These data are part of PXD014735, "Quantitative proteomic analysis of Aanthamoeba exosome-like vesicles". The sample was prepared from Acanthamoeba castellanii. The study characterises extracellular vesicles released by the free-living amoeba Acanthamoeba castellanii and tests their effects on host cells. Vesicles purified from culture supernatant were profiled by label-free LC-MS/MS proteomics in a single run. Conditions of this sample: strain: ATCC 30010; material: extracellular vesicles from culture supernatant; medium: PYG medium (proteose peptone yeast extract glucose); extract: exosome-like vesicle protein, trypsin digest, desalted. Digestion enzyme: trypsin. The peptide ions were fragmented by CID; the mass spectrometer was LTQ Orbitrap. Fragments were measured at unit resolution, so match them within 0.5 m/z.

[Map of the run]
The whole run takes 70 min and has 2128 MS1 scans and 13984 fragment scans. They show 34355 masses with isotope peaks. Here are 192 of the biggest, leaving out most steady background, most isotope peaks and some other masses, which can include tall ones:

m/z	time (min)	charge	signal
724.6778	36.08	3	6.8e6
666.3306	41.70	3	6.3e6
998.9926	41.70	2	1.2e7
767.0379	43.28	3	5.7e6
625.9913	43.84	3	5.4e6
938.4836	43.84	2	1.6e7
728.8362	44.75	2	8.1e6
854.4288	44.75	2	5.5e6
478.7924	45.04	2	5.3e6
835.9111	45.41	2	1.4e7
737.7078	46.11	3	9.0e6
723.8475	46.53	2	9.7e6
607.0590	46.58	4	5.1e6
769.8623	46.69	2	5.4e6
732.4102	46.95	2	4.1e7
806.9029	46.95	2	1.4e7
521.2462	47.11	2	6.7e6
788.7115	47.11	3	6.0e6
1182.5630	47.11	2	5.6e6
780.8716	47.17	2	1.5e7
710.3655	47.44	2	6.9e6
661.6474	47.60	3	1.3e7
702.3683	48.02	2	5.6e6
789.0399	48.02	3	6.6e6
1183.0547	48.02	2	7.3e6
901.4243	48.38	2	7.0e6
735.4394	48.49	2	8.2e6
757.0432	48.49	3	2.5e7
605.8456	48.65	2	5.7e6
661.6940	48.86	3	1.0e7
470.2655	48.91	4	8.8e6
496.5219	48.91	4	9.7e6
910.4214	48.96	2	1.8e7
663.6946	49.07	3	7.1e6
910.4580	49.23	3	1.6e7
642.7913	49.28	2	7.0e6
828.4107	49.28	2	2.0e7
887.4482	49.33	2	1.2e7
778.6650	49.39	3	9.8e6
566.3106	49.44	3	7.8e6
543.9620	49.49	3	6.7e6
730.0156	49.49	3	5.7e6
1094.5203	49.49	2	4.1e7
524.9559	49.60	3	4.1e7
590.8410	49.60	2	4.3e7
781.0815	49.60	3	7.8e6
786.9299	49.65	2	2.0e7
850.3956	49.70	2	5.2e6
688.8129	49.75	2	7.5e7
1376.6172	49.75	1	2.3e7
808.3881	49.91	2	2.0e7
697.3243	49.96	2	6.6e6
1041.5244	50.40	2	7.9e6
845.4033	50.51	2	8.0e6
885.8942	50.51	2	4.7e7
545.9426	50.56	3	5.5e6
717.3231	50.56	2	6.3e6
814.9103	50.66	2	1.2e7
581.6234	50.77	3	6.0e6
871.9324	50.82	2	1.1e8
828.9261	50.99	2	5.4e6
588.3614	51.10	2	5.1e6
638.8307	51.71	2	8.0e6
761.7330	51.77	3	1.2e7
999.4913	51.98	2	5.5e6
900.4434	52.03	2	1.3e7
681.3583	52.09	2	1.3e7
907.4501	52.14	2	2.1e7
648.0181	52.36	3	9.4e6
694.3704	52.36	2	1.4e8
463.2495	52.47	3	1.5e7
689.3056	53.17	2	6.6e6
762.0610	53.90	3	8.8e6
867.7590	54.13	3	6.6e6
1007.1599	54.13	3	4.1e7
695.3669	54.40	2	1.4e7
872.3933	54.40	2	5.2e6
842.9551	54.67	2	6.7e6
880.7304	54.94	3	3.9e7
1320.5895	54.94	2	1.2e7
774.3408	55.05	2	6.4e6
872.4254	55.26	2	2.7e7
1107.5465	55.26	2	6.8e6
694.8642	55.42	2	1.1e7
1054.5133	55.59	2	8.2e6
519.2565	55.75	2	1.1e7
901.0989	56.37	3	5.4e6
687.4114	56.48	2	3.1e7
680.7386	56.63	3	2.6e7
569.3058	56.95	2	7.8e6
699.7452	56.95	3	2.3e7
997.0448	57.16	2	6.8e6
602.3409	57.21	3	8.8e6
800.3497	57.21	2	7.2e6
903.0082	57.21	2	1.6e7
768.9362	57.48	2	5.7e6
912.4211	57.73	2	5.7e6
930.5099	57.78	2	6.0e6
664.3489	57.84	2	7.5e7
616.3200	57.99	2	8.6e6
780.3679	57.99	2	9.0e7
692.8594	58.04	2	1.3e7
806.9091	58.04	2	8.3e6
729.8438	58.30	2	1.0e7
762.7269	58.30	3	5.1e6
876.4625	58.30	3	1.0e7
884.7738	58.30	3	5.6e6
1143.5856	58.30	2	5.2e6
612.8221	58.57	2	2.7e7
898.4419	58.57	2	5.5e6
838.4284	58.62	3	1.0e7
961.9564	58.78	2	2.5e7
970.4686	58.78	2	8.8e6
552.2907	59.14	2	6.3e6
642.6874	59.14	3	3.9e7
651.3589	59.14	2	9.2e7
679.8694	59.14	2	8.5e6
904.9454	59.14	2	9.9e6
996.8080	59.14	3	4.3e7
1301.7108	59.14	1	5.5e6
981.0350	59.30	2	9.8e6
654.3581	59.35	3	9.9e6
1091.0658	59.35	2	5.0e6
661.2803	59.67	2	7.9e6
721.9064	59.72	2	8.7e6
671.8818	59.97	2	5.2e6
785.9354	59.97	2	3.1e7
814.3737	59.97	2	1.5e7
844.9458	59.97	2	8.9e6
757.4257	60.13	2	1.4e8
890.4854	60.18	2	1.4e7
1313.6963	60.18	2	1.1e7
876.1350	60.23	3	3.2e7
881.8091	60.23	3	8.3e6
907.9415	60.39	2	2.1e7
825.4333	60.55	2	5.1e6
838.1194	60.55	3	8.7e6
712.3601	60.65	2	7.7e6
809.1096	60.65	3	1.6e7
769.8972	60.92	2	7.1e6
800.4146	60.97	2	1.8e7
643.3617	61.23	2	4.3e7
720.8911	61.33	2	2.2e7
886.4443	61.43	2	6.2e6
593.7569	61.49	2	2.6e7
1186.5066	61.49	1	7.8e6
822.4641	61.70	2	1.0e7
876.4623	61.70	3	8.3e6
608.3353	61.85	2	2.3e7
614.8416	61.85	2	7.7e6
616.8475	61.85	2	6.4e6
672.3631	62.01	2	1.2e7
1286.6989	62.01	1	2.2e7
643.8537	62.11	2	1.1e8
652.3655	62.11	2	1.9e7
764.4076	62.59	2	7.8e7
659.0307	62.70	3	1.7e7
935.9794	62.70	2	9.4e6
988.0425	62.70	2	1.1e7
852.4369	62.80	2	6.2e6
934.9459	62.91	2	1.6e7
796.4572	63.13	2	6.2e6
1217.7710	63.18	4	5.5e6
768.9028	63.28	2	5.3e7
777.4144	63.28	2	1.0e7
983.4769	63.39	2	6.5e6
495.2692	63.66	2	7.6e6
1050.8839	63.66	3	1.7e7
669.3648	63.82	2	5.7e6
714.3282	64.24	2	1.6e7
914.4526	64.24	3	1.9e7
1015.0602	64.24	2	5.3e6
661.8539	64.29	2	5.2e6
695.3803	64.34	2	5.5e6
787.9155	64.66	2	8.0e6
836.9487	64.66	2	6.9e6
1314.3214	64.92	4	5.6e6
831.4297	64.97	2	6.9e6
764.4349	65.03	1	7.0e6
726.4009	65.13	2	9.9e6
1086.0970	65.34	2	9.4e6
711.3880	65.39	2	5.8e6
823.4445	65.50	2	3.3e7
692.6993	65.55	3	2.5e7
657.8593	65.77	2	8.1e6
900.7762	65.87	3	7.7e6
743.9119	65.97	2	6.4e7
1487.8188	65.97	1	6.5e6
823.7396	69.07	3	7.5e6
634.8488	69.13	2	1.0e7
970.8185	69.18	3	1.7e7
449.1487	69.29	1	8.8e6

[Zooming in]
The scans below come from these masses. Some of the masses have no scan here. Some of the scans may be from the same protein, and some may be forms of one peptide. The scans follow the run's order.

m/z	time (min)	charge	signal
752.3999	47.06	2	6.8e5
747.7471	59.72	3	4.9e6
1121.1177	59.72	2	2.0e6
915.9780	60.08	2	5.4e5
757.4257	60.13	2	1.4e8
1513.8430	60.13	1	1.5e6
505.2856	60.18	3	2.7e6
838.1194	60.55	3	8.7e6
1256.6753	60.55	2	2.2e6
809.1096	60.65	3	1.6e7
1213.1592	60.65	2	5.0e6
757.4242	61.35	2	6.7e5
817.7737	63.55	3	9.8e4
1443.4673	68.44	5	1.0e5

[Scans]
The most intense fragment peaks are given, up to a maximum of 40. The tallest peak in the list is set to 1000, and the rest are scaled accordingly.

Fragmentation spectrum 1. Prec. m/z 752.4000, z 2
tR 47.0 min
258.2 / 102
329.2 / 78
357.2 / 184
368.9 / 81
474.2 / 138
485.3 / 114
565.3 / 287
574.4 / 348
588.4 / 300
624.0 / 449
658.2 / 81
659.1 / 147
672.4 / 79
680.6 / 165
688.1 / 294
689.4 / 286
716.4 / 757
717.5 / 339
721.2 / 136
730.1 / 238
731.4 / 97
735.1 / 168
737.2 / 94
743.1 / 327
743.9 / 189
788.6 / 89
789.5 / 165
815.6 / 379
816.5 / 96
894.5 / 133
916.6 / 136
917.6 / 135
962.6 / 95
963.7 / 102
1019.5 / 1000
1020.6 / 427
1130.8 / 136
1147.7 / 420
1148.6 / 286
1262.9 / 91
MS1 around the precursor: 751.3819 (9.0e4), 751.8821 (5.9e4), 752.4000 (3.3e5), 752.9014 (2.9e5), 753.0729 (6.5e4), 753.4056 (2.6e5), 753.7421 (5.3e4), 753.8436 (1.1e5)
Fragment assignments:
474.2 y4
588.4 y5 +N
716.4 y6 +Q
815.6 y7 +V
962.6 y8 +F
1019.5 y9 +G
1147.7 y10 +Q
574.4 y10++
624.0 y11++ +V
680.6 y12++ +L
258.2 b3 +SGL
357.2 b4 +V
485.3 b5 +Q
689.4 b7 +GF
916.6 b9 +VQ
565.3 y10-H2O++
672.4 b7-NH3
329.2 a4
743.1 precursor-H2O++
717.5 y6 isotope
816.5 y7 isotope
1020.6 y9 isotope
1148.6 y10 isotope
Hits:
  SGLVQGFVQNDLAR, 99%
Source protein: Carboxylic ester hydrolase (ACA1_183640, L8H9L6)

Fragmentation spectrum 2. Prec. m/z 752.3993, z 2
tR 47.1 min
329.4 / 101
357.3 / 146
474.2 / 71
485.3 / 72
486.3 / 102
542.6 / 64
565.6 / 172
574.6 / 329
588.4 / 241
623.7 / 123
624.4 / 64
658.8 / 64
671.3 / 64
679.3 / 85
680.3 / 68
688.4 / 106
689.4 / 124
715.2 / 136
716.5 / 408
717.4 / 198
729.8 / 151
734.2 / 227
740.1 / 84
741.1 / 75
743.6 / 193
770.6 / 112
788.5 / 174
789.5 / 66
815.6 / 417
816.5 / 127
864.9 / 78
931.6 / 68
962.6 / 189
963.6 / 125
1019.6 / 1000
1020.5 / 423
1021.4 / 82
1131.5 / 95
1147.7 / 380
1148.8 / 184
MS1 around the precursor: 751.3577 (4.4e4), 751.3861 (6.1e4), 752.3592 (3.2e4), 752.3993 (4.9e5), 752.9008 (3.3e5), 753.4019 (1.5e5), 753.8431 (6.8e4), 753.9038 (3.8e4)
Same precursor as scan 1 and at about the same time. Recurring here: scan 1's y4, y5, y6, y7, y8, y9, y10 and y10++.
Fragment assignments:
474.2 y4
588.4 y5 +N
716.5 y6 +Q
815.6 y7 +V
962.6 y8 +F
1019.6 y9 +G
1147.7 y10 +Q
574.6 y10++
357.3 b4
485.3 b5 +Q
689.4 b7 +GF
788.5 b8 +V
565.6 y10-H2O++
329.4 a4
743.6 precursor-H2O++
717.4 y6 isotope
789.5 b8 isotope
816.5 y7 isotope
963.6 y8 isotope
1020.5 y9 isotope
1148.8 y10 isotope
Hits:
  SGLVQGFVQNDLAR, 99%
Source protein: Carboxylic ester hydrolase (ACA1_183640, L8H9L6)

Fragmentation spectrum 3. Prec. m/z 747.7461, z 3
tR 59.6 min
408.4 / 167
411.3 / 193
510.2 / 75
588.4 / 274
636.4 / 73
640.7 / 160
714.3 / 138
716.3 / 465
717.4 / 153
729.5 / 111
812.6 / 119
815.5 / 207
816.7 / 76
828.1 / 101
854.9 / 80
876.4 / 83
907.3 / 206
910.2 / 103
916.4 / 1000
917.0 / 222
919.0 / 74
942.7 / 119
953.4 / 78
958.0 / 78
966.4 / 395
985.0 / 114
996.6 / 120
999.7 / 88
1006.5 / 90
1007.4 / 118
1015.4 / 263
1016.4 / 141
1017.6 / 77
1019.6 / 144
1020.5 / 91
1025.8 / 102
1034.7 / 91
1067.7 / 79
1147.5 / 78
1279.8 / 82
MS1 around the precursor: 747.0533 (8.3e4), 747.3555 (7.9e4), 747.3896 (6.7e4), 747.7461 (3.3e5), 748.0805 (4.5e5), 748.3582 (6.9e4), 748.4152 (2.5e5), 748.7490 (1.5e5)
Relative to scan 1, the neutral mass is about 737.43 Da heavier. The peaks in common include that scan's y5, y6, y7, y9 and y10.
Fragment assignments:
588.4 y5
716.3 y6 +Q
815.5 y7 +V
408.4 y7++
1019.6 y9 +GF
510.2 y9++
1147.5 y10 +Q
916.4 y17++
1015.4 y19++ +VV
411.3 b4
1279.8 b13
640.7 b13++
714.3 b14++ +F
717.4 y6 isotope
816.7 y7 isotope
1020.5 y9 isotope
Hits:
  VLVVPTESGLVQGFVQNDLAR, 90%
Source protein: Carboxylic ester hydrolase (ACA1_183640, L8H9L6)

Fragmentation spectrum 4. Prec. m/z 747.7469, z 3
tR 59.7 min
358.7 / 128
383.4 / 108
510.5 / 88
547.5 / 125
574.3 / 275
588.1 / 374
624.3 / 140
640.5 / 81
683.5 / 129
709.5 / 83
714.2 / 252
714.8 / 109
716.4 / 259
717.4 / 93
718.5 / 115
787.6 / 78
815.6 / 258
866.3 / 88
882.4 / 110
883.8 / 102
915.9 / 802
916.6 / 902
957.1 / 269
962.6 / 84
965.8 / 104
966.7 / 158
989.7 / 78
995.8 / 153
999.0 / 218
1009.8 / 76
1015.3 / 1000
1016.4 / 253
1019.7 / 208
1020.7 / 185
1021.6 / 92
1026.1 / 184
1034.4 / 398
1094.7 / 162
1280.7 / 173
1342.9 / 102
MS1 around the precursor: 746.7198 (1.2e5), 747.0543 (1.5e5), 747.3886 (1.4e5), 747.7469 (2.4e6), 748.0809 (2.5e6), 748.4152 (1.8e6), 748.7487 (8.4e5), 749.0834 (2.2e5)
Same precursor as scan 3 and at about the same time. Shared peaks include that scan's b14++, y5, y6, y7, y9, y9++, y17++ and y19++.
Fragment assignments:
588.1 y5
716.4 y6 +Q
358.7 y6++
815.6 y7 +V
962.6 y8 +F
1019.7 y9 +G
510.5 y9++
574.3 y10++ +Q
624.3 y11++ +V
915.9 y17++
965.8 y18++ +V
1015.3 y19++ +V
882.4 b9
995.8 b10 +L
1094.7 b11 +V
640.5 b13++ +QG
714.2 b14++ +F
999.0 b19++
1034.4 b20++ +A
989.7 b19-H2O++
717.4 y6 isotope
Hits:
  VLVVPTESGLVQGFVQNDLAR, 99%
Source protein: Carboxylic ester hydrolase (ACA1_183640, L8H9L6)

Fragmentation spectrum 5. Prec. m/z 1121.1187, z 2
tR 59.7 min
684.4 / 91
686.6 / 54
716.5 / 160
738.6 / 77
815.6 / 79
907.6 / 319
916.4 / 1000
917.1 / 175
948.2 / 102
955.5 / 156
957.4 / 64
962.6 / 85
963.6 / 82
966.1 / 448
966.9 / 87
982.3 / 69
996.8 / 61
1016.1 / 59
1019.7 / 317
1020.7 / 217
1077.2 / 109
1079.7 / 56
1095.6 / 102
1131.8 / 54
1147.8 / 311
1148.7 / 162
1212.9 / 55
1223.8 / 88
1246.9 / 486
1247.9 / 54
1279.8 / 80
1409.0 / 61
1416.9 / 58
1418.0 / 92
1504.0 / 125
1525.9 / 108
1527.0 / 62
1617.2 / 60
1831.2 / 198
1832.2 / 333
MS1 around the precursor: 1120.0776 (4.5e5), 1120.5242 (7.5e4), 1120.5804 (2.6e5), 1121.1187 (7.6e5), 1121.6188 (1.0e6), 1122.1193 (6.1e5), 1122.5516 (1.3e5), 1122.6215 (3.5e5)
The same neutral mass as scan 4, at another charge and at about the same time. The peaks in common include that scan's y6, y7, y8, y9 and y17++.
Fragment assignments:
716.5 y6
815.6 y7 +V
962.6 y8 +F
1019.7 y9 +G
1147.8 y10 +Q
1246.9 y11 +V
1416.9 y13 +GL
1504.0 y14 +S
1831.2 y17 +PTE
916.4 y17++
738.6 b7
1279.8 b13
1525.9 b15 +FV
1409.0 b14-H2O
1020.7 y9 isotope
1148.7 y10 isotope
1247.9 y11 isotope
1527.0 b15 isotope
Hits:
  VLVVPTESGLVQGFVQNDLAR, 90%
Source protein: Carboxylic ester hydrolase (ACA1_183640, L8H9L6)

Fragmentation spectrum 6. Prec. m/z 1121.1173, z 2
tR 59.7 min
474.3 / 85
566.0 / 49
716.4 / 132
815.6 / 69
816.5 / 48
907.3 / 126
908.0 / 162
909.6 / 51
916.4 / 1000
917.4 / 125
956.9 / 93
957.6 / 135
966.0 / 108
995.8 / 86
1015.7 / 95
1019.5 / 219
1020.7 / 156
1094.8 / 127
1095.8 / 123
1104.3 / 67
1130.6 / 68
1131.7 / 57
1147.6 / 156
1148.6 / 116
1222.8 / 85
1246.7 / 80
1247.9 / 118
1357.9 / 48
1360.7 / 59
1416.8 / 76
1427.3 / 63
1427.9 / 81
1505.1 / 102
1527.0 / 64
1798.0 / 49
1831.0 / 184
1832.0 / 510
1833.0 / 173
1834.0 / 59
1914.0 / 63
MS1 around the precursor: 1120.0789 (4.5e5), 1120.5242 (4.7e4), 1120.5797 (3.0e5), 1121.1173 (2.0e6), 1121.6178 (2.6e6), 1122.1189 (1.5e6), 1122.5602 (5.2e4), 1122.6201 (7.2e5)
Same neutral mass as scan 4, at another charge and at about the same time. The peaks in common include scan 4's b10, b11, y6, y7, y9 and y17++.
Fragment assignments:
474.3 y4
716.4 y6 +QN
815.6 y7 +V
1019.5 y9 +GF
1147.6 y10 +Q
1246.7 y11 +V
1416.8 y13 +GL
1831.0 y17
916.4 y17++
995.8 b10
1094.8 b11 +V
1222.8 b12 +Q
1130.6 y10-NH3
907.3 y17-H2O++
1020.7 y9 isotope
1131.7 y10-NH3 isotope
1148.6 y10 isotope
Hits:
  VLVVPTESGLVQGFVQNDLAR, 90%
Source protein: Carboxylic ester hydrolase (ACA1_183640, L8H9L6)

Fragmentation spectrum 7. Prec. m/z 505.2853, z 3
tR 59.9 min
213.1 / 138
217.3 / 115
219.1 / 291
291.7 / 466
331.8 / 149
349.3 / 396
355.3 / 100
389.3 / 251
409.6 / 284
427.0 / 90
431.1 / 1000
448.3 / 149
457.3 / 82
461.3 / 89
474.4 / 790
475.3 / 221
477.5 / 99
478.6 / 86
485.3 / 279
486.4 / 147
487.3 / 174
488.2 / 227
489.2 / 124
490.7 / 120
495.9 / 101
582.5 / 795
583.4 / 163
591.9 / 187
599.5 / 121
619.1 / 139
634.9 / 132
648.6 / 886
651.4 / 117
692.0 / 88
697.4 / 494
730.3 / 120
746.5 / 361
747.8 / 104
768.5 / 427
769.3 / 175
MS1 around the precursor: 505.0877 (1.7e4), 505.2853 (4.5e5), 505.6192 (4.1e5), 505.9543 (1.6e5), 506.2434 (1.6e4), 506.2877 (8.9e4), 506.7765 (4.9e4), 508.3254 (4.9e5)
Fragment assignments:
485.3 y5
582.5 y6 +P
291.7 y6++
697.4 y7 +D
349.3 y7++
768.5 y8 +A
591.9 y12++
648.6 y13++ +L
219.1 b2 +AF
389.3 b4 +LG
599.5 b6 +IP
746.5 b7 +F
409.6 b8++ +A
583.4 y6 isotope
769.3 y8 isotope
Hits:
  AFLGIPFADPPLGAK, 98%
Source protein: Carboxylic ester hydrolase (ACA1_183640, L8H9L6)

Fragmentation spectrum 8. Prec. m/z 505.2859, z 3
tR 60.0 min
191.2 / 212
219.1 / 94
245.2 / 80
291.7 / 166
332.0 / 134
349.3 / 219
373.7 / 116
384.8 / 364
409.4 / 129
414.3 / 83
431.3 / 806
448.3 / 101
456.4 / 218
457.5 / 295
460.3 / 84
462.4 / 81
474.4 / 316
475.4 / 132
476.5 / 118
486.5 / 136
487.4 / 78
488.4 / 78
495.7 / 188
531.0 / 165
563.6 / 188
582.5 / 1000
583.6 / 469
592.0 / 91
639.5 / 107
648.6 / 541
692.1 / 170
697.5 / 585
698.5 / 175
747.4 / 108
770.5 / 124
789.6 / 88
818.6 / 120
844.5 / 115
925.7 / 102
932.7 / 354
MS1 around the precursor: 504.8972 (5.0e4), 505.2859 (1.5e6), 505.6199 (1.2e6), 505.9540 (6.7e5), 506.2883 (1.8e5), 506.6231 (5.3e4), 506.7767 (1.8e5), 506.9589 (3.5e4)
The same precursor as scan 7 and at about the same time. Shared peaks include scan 7's b2, b8++, y6, y7, y7++, y12++ and y13++.
Fragment assignments:
582.5 y6
697.5 y7 +D
349.3 y7++
384.8 y8++ +A
563.6 y11++ +IPF
592.0 y12++ +G
648.6 y13++ +L
219.1 b2 +AF
409.4 b8++
932.7 b9 +D
191.2 a2
583.6 y6 isotope
698.5 y7 isotope
Hits:
  AFLGIPFADPPLGAK, 90%
Source protein: Carboxylic ester hydrolase (ACA1_183640, L8H9L6)

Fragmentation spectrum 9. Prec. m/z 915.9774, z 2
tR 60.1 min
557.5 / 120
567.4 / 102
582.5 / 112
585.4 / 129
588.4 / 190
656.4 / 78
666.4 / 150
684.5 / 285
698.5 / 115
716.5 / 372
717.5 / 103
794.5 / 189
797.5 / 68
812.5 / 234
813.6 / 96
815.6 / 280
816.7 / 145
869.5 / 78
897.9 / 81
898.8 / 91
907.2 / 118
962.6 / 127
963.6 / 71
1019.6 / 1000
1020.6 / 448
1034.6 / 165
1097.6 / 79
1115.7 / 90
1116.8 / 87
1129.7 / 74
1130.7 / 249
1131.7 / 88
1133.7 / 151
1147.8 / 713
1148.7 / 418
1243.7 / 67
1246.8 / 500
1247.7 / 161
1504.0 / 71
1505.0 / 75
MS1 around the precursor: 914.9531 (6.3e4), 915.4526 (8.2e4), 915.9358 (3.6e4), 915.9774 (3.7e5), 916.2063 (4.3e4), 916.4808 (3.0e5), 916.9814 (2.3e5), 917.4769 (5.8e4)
Relative to scan 1, the neutral mass is about 327.15 Da heavier. Shared peaks include scan 1's y5, y6, y7, y8, y9 and y10. Shifted by that mass: scan 1's b3 to 585.4 (b6 here), b4 to 684.5 (b7 here), b5 to 812.5 (b8 here), b9 to 1243.7 (b12 here).
Fragment assignments:
588.4 y5
716.5 y6 +Q
815.6 y7 +V
962.6 y8 +F
1019.6 y9 +G
1147.8 y10 +Q
1246.8 y11 +V
1504.0 y14 +SGL
585.4 b6
684.5 b7 +V
812.5 b8 +Q
869.5 b9 +G
1115.7 b11 +FV
1243.7 b12 +Q
698.5 y6-H2O
797.5 y7-H2O
1129.7 y10-H2O
1130.7 y10-NH3
567.4 b6-H2O
666.4 b7-H2O
794.5 b8-H2O
1097.6 b11-H2O
557.5 a6
656.4 a7
907.2 precursor-H2O++
717.5 y6 isotope
813.6 b8 isotope
816.7 y7 isotope
963.6 y8 isotope
1020.6 y9 isotope
1131.7 y10-NH3 isotope
1148.7 y10 isotope
1247.7 y11 isotope
1505.0 y14 isotope
Hits:
  PTESGLVQGFVQNDLAR, 90%
Source protein: Carboxylic ester hydrolase (ACA1_183640, L8H9L6)

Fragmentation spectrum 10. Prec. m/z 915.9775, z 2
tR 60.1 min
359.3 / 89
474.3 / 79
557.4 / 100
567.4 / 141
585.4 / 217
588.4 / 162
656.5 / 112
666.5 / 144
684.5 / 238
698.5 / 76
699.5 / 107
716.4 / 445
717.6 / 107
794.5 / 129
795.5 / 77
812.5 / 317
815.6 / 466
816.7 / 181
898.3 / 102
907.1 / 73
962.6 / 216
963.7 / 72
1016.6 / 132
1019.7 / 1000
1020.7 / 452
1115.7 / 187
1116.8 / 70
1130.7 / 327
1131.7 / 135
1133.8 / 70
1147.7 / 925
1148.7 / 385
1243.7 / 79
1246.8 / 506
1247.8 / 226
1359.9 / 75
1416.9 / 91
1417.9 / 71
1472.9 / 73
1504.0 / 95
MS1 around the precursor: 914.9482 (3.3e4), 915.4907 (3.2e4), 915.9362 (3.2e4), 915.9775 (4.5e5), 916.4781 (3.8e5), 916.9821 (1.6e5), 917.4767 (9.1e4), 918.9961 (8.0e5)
Same precursor as scan 9 and at about the same time. The peaks in common include that scan's y5, y6, y7, y8, y9, y10, y11 and y14.
Fragment assignments:
359.3 y3 +LAR
474.3 y4 +D
588.4 y5 +N
716.4 y6 +Q
815.6 y7 +V
962.6 y8 +F
1019.7 y9 +G
1147.7 y10 +Q
1246.8 y11 +V
1359.9 y12 +L
1416.9 y13 +G
1504.0 y14 +S
585.4 b6
684.5 b7 +V
812.5 b8 +Q
1016.6 b10 +GF
1115.7 b11 +V
1243.7 b12 +Q
1472.9 b14 +ND
698.5 y6-H2O
699.5 y6-NH3
1130.7 y10-NH3
567.4 b6-H2O
666.5 b7-H2O
794.5 b8-H2O
557.4 a6
656.5 a7
907.1 precursor-H2O++
717.6 y6 isotope
816.7 y7 isotope
963.7 y8 isotope
1020.7 y9 isotope
1116.8 b11 isotope
1131.7 y10-NH3 isotope
1148.7 y10 isotope
1247.8 y11 isotope
1417.9 y13 isotope
Hits:
  PTESGLVQGFVQNDLAR, 90%
Source protein: Carboxylic ester hydrolase (ACA1_183640, L8H9L6)

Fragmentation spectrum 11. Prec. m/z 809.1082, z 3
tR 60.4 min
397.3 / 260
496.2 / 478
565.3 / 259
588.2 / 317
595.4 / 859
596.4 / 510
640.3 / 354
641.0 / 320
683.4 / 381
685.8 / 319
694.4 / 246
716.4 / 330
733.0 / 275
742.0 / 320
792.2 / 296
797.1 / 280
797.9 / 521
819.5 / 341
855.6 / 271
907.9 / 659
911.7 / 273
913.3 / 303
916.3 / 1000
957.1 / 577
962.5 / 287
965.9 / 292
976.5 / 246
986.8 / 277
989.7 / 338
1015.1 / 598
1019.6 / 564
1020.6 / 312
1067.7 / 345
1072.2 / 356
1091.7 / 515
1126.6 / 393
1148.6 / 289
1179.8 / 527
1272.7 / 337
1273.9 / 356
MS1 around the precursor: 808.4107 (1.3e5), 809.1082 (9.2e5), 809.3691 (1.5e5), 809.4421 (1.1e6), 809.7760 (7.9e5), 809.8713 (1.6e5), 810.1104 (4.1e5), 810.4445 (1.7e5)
Against scan 5, this peptide measures about 184.08 Da heavier. Recurring here: scan 5's y6, y8, y9 and y17++.
Fragment assignments:
588.2 y5
716.4 y6 +Q
962.5 y8 +FV
1019.6 y9 +G
916.3 y17++
965.9 y18++ +V
1015.1 y19++ +V
397.3 b4
496.2 b5 +V
595.4 b6 +V
1179.8 b12
640.3 b13++ +V
855.6 b17++
976.5 b19++ +QN
1126.6 b22++ +DLA
797.1 b16-H2O++
1020.6 y9 isotope
Hits:
  SPVLVVPTESGLVQGFVQNDLAR, 90%
Source protein: Carboxylic ester hydrolase (ACA1_183640, L8H9L6)

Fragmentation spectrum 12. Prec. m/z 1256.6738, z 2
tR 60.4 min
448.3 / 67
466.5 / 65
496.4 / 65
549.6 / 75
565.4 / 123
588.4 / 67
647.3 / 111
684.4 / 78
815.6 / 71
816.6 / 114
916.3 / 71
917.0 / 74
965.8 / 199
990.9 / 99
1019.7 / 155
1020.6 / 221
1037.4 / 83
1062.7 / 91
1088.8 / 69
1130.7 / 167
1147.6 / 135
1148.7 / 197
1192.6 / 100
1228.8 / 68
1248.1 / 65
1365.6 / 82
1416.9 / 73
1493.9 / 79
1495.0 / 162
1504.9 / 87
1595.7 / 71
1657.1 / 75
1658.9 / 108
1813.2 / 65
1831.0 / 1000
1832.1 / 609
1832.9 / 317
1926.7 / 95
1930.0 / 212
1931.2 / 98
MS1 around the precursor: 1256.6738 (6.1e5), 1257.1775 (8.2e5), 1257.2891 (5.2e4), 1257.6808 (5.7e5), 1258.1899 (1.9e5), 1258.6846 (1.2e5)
Relative to scan 11, this peptide measures about 87.03 Da heavier. The peaks in common include that scan's y5, y9, y17++ and y18++.
Fragment assignments:
588.4 y5
815.6 y7 +VQ
1019.7 y9 +GF
1147.6 y10 +Q
1416.9 y13 +GLV
1831.0 y17
916.3 y17++
1930.0 y18 +V
965.8 y18++
1493.9 b15
1228.8 y11-H2O
1062.7 y20-H2O++
466.5 b5-H2O
565.4 b6-H2O
1832.1 y17 isotope
1931.2 y18 isotope
Hits:
  SSPVLVVPTESGLVQGFVQNDLAR, 90%
Source protein: Carboxylic ester hydrolase (ACA1_183640, L8H9L6)

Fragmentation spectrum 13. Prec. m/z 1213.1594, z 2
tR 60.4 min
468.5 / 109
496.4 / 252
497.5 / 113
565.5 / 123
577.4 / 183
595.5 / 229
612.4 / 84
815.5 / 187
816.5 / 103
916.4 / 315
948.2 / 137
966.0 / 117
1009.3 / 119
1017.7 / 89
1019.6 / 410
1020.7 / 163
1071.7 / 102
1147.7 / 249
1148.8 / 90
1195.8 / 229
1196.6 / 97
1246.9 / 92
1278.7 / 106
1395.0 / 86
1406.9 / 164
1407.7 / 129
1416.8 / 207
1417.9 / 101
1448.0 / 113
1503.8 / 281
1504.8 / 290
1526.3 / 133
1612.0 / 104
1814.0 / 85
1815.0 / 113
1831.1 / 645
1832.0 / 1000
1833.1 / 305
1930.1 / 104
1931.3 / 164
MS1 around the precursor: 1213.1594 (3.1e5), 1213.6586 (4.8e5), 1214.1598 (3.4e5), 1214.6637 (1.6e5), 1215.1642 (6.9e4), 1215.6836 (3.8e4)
The same neutral mass as scan 11, at another charge and at about the same time. The peaks in common include scan 11's b5, b6, y9 and y17++.
Fragment assignments:
815.5 y7
1019.6 y9 +GF
1147.7 y10 +Q
1246.9 y11 +V
1416.8 y13 +GL
1503.8 y14 +S
1831.1 y17 +PTE
916.4 y17++
1930.1 y18 +V
1071.7 y20++ +LV
496.4 b5
595.5 b6 +V
1278.7 b13
1406.9 b14 +Q
1814.0 y17-NH3
577.4 b6-H2O
468.5 a5
497.5 b5 isotope
816.5 y7 isotope
1020.7 y9 isotope
1148.8 y10 isotope
1417.9 y13 isotope
1504.8 y14 isotope
1815.0 y17-NH3 isotope
Hits:
  SPVLVVPTESGLVQGFVQNDLAR, 90%
Source protein: Carboxylic ester hydrolase (ACA1_183640, L8H9L6)

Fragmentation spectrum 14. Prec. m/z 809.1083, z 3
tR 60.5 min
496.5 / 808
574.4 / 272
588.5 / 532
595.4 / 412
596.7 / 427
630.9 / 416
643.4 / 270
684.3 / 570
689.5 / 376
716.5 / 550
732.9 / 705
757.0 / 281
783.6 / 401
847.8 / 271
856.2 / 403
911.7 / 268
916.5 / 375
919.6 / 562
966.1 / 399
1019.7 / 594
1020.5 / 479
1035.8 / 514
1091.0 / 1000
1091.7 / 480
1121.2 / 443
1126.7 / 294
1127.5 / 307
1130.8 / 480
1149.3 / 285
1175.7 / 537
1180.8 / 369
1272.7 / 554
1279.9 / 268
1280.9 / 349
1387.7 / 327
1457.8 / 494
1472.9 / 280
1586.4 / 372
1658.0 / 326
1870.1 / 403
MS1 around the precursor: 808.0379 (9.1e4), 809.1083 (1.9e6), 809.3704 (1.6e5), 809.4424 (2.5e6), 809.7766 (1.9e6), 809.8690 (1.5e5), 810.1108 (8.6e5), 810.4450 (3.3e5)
The same precursor as scan 11 and at about the same time. The peaks in common include scan 11's b5, b6, y5, y6, y9 and y17++.
Fragment assignments:
588.5 y5
716.5 y6 +Q
1019.7 y9 +GFV
574.4 y10++ +Q
916.5 y17++
1121.2 y21++
496.5 b5
595.4 b6 +V
919.6 b18++
1091.0 b21++ +NDL
630.9 b13-H2O++
1020.5 y9 isotope
Hits:
  SPVLVVPTESGLVQGFVQNDLAR, 90%
Source protein: Carboxylic ester hydrolase (ACA1_183640, L8H9L6)

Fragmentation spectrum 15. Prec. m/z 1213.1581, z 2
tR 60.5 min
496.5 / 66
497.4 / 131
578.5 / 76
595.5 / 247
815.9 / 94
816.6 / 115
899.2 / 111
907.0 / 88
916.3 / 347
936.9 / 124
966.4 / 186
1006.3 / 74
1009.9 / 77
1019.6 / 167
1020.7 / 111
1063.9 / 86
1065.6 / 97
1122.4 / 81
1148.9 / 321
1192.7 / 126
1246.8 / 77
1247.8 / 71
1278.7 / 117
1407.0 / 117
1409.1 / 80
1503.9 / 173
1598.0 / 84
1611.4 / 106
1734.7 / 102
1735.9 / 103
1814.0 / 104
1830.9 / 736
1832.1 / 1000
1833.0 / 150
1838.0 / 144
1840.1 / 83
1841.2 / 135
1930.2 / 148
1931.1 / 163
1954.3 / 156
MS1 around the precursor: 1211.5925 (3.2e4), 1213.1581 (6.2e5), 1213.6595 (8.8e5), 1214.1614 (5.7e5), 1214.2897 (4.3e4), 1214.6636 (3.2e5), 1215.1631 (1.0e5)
The same neutral mass as scan 11, at another charge and at about the same time. The peaks in common include scan 11's b5, b6, y9 and y17++.
Fragment assignments:
1019.6 y9
1246.8 y11 +VQ
1503.9 y14 +SGL
1830.9 y17 +PTE
916.3 y17++
1930.2 y18 +V
496.5 b5
595.5 b6 +V
1009.9 b10
1278.7 b13 +GLV
1407.0 b14 +Q
1838.0 b18
1814.0 y17-NH3
907.0 y17-H2O++
1006.3 y19-H2O++
578.5 b6-NH3
1020.7 y9 isotope
1247.8 y11 isotope
1931.1 y18 isotope
Hits:
  SPVLVVPTESGLVQGFVQNDLAR, 90%
Source protein: Carboxylic ester hydrolase (ACA1_183640, L8H9L6)

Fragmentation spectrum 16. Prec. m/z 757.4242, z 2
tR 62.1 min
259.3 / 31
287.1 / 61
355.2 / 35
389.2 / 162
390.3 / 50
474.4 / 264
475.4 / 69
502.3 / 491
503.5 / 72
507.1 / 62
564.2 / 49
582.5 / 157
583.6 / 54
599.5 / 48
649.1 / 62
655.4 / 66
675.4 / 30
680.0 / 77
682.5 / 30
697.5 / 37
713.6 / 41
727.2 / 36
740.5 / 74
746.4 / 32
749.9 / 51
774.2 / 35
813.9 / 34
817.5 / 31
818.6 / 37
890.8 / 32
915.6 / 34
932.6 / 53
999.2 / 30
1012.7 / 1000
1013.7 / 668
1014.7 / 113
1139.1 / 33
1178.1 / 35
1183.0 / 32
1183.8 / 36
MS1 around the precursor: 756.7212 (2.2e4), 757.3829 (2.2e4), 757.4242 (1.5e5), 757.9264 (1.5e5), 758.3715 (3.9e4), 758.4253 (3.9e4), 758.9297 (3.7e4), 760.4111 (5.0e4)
Same neutral mass as scan 7, in a different charge state, but 2 min later. Recurring here: scan 7's b4, b6, b7, y6 and y7.
Fragment assignments:
582.5 y6
697.5 y7 +D
915.6 y9 +FA
1012.7 y10 +P
507.1 y10++
389.2 b4
502.3 b5 +I
599.5 b6 +P
746.4 b7 +F
817.5 b8 +A
932.6 b9 +D
474.4 a5
390.3 b4 isotope
503.5 b5 isotope
583.6 y6 isotope
1013.7 y10 isotope
Hits:
  AFLGIPFADPPLGAK, 99%
Source protein: Carboxylic ester hydrolase (ACA1_183640, L8H9L6)

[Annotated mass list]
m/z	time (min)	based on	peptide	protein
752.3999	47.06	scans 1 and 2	SGLVQGFVQNDLAR	Carboxylic ester hydrolase (L8H9L6)
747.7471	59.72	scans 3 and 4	VLVVPTESGLVQGFVQNDLAR	Carboxylic ester hydrolase (L8H9L6)
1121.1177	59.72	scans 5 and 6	VLVVPTESGLVQGFVQNDLAR	Carboxylic ester hydrolase (L8H9L6)
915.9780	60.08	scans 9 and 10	PTESGLVQGFVQNDLAR	Carboxylic ester hydrolase (L8H9L6)
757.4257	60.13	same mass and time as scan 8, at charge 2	AFLGIPFADPPLGAK	Carboxylic ester hydrolase (L8H9L6)
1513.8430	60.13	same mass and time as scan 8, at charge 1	AFLGIPFADPPLGAK	Carboxylic ester hydrolase (L8H9L6)
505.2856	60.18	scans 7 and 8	AFLGIPFADPPLGAK	Carboxylic ester hydrolase (L8H9L6)
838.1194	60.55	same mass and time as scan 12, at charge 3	SSPVLVVPTESGLVQGFVQNDLAR	Carboxylic ester hydrolase (L8H9L6)
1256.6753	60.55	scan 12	SSPVLVVPTESGLVQGFVQNDLAR	Carboxylic ester hydrolase (L8H9L6)
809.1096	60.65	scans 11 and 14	SPVLVVPTESGLVQGFVQNDLAR	Carboxylic ester hydrolase (L8H9L6)
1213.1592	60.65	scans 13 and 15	SPVLVVPTESGLVQGFVQNDLAR	Carboxylic ester hydrolase (L8H9L6)
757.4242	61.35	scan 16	AFLGIPFADPPLGAK	Carboxylic ester hydrolase (L8H9L6)
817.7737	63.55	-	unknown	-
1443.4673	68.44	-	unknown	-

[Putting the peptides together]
- Scans 1, 2, 3, 4, 5, 6, 7, 8, 9, 10, 11, 12, 13, 14, 15 and 16: 6 peptides of Carboxylic ester hydrolase (ACA1_183640, L8H9L6). These scans cover residues 27-65 of its 525 residues.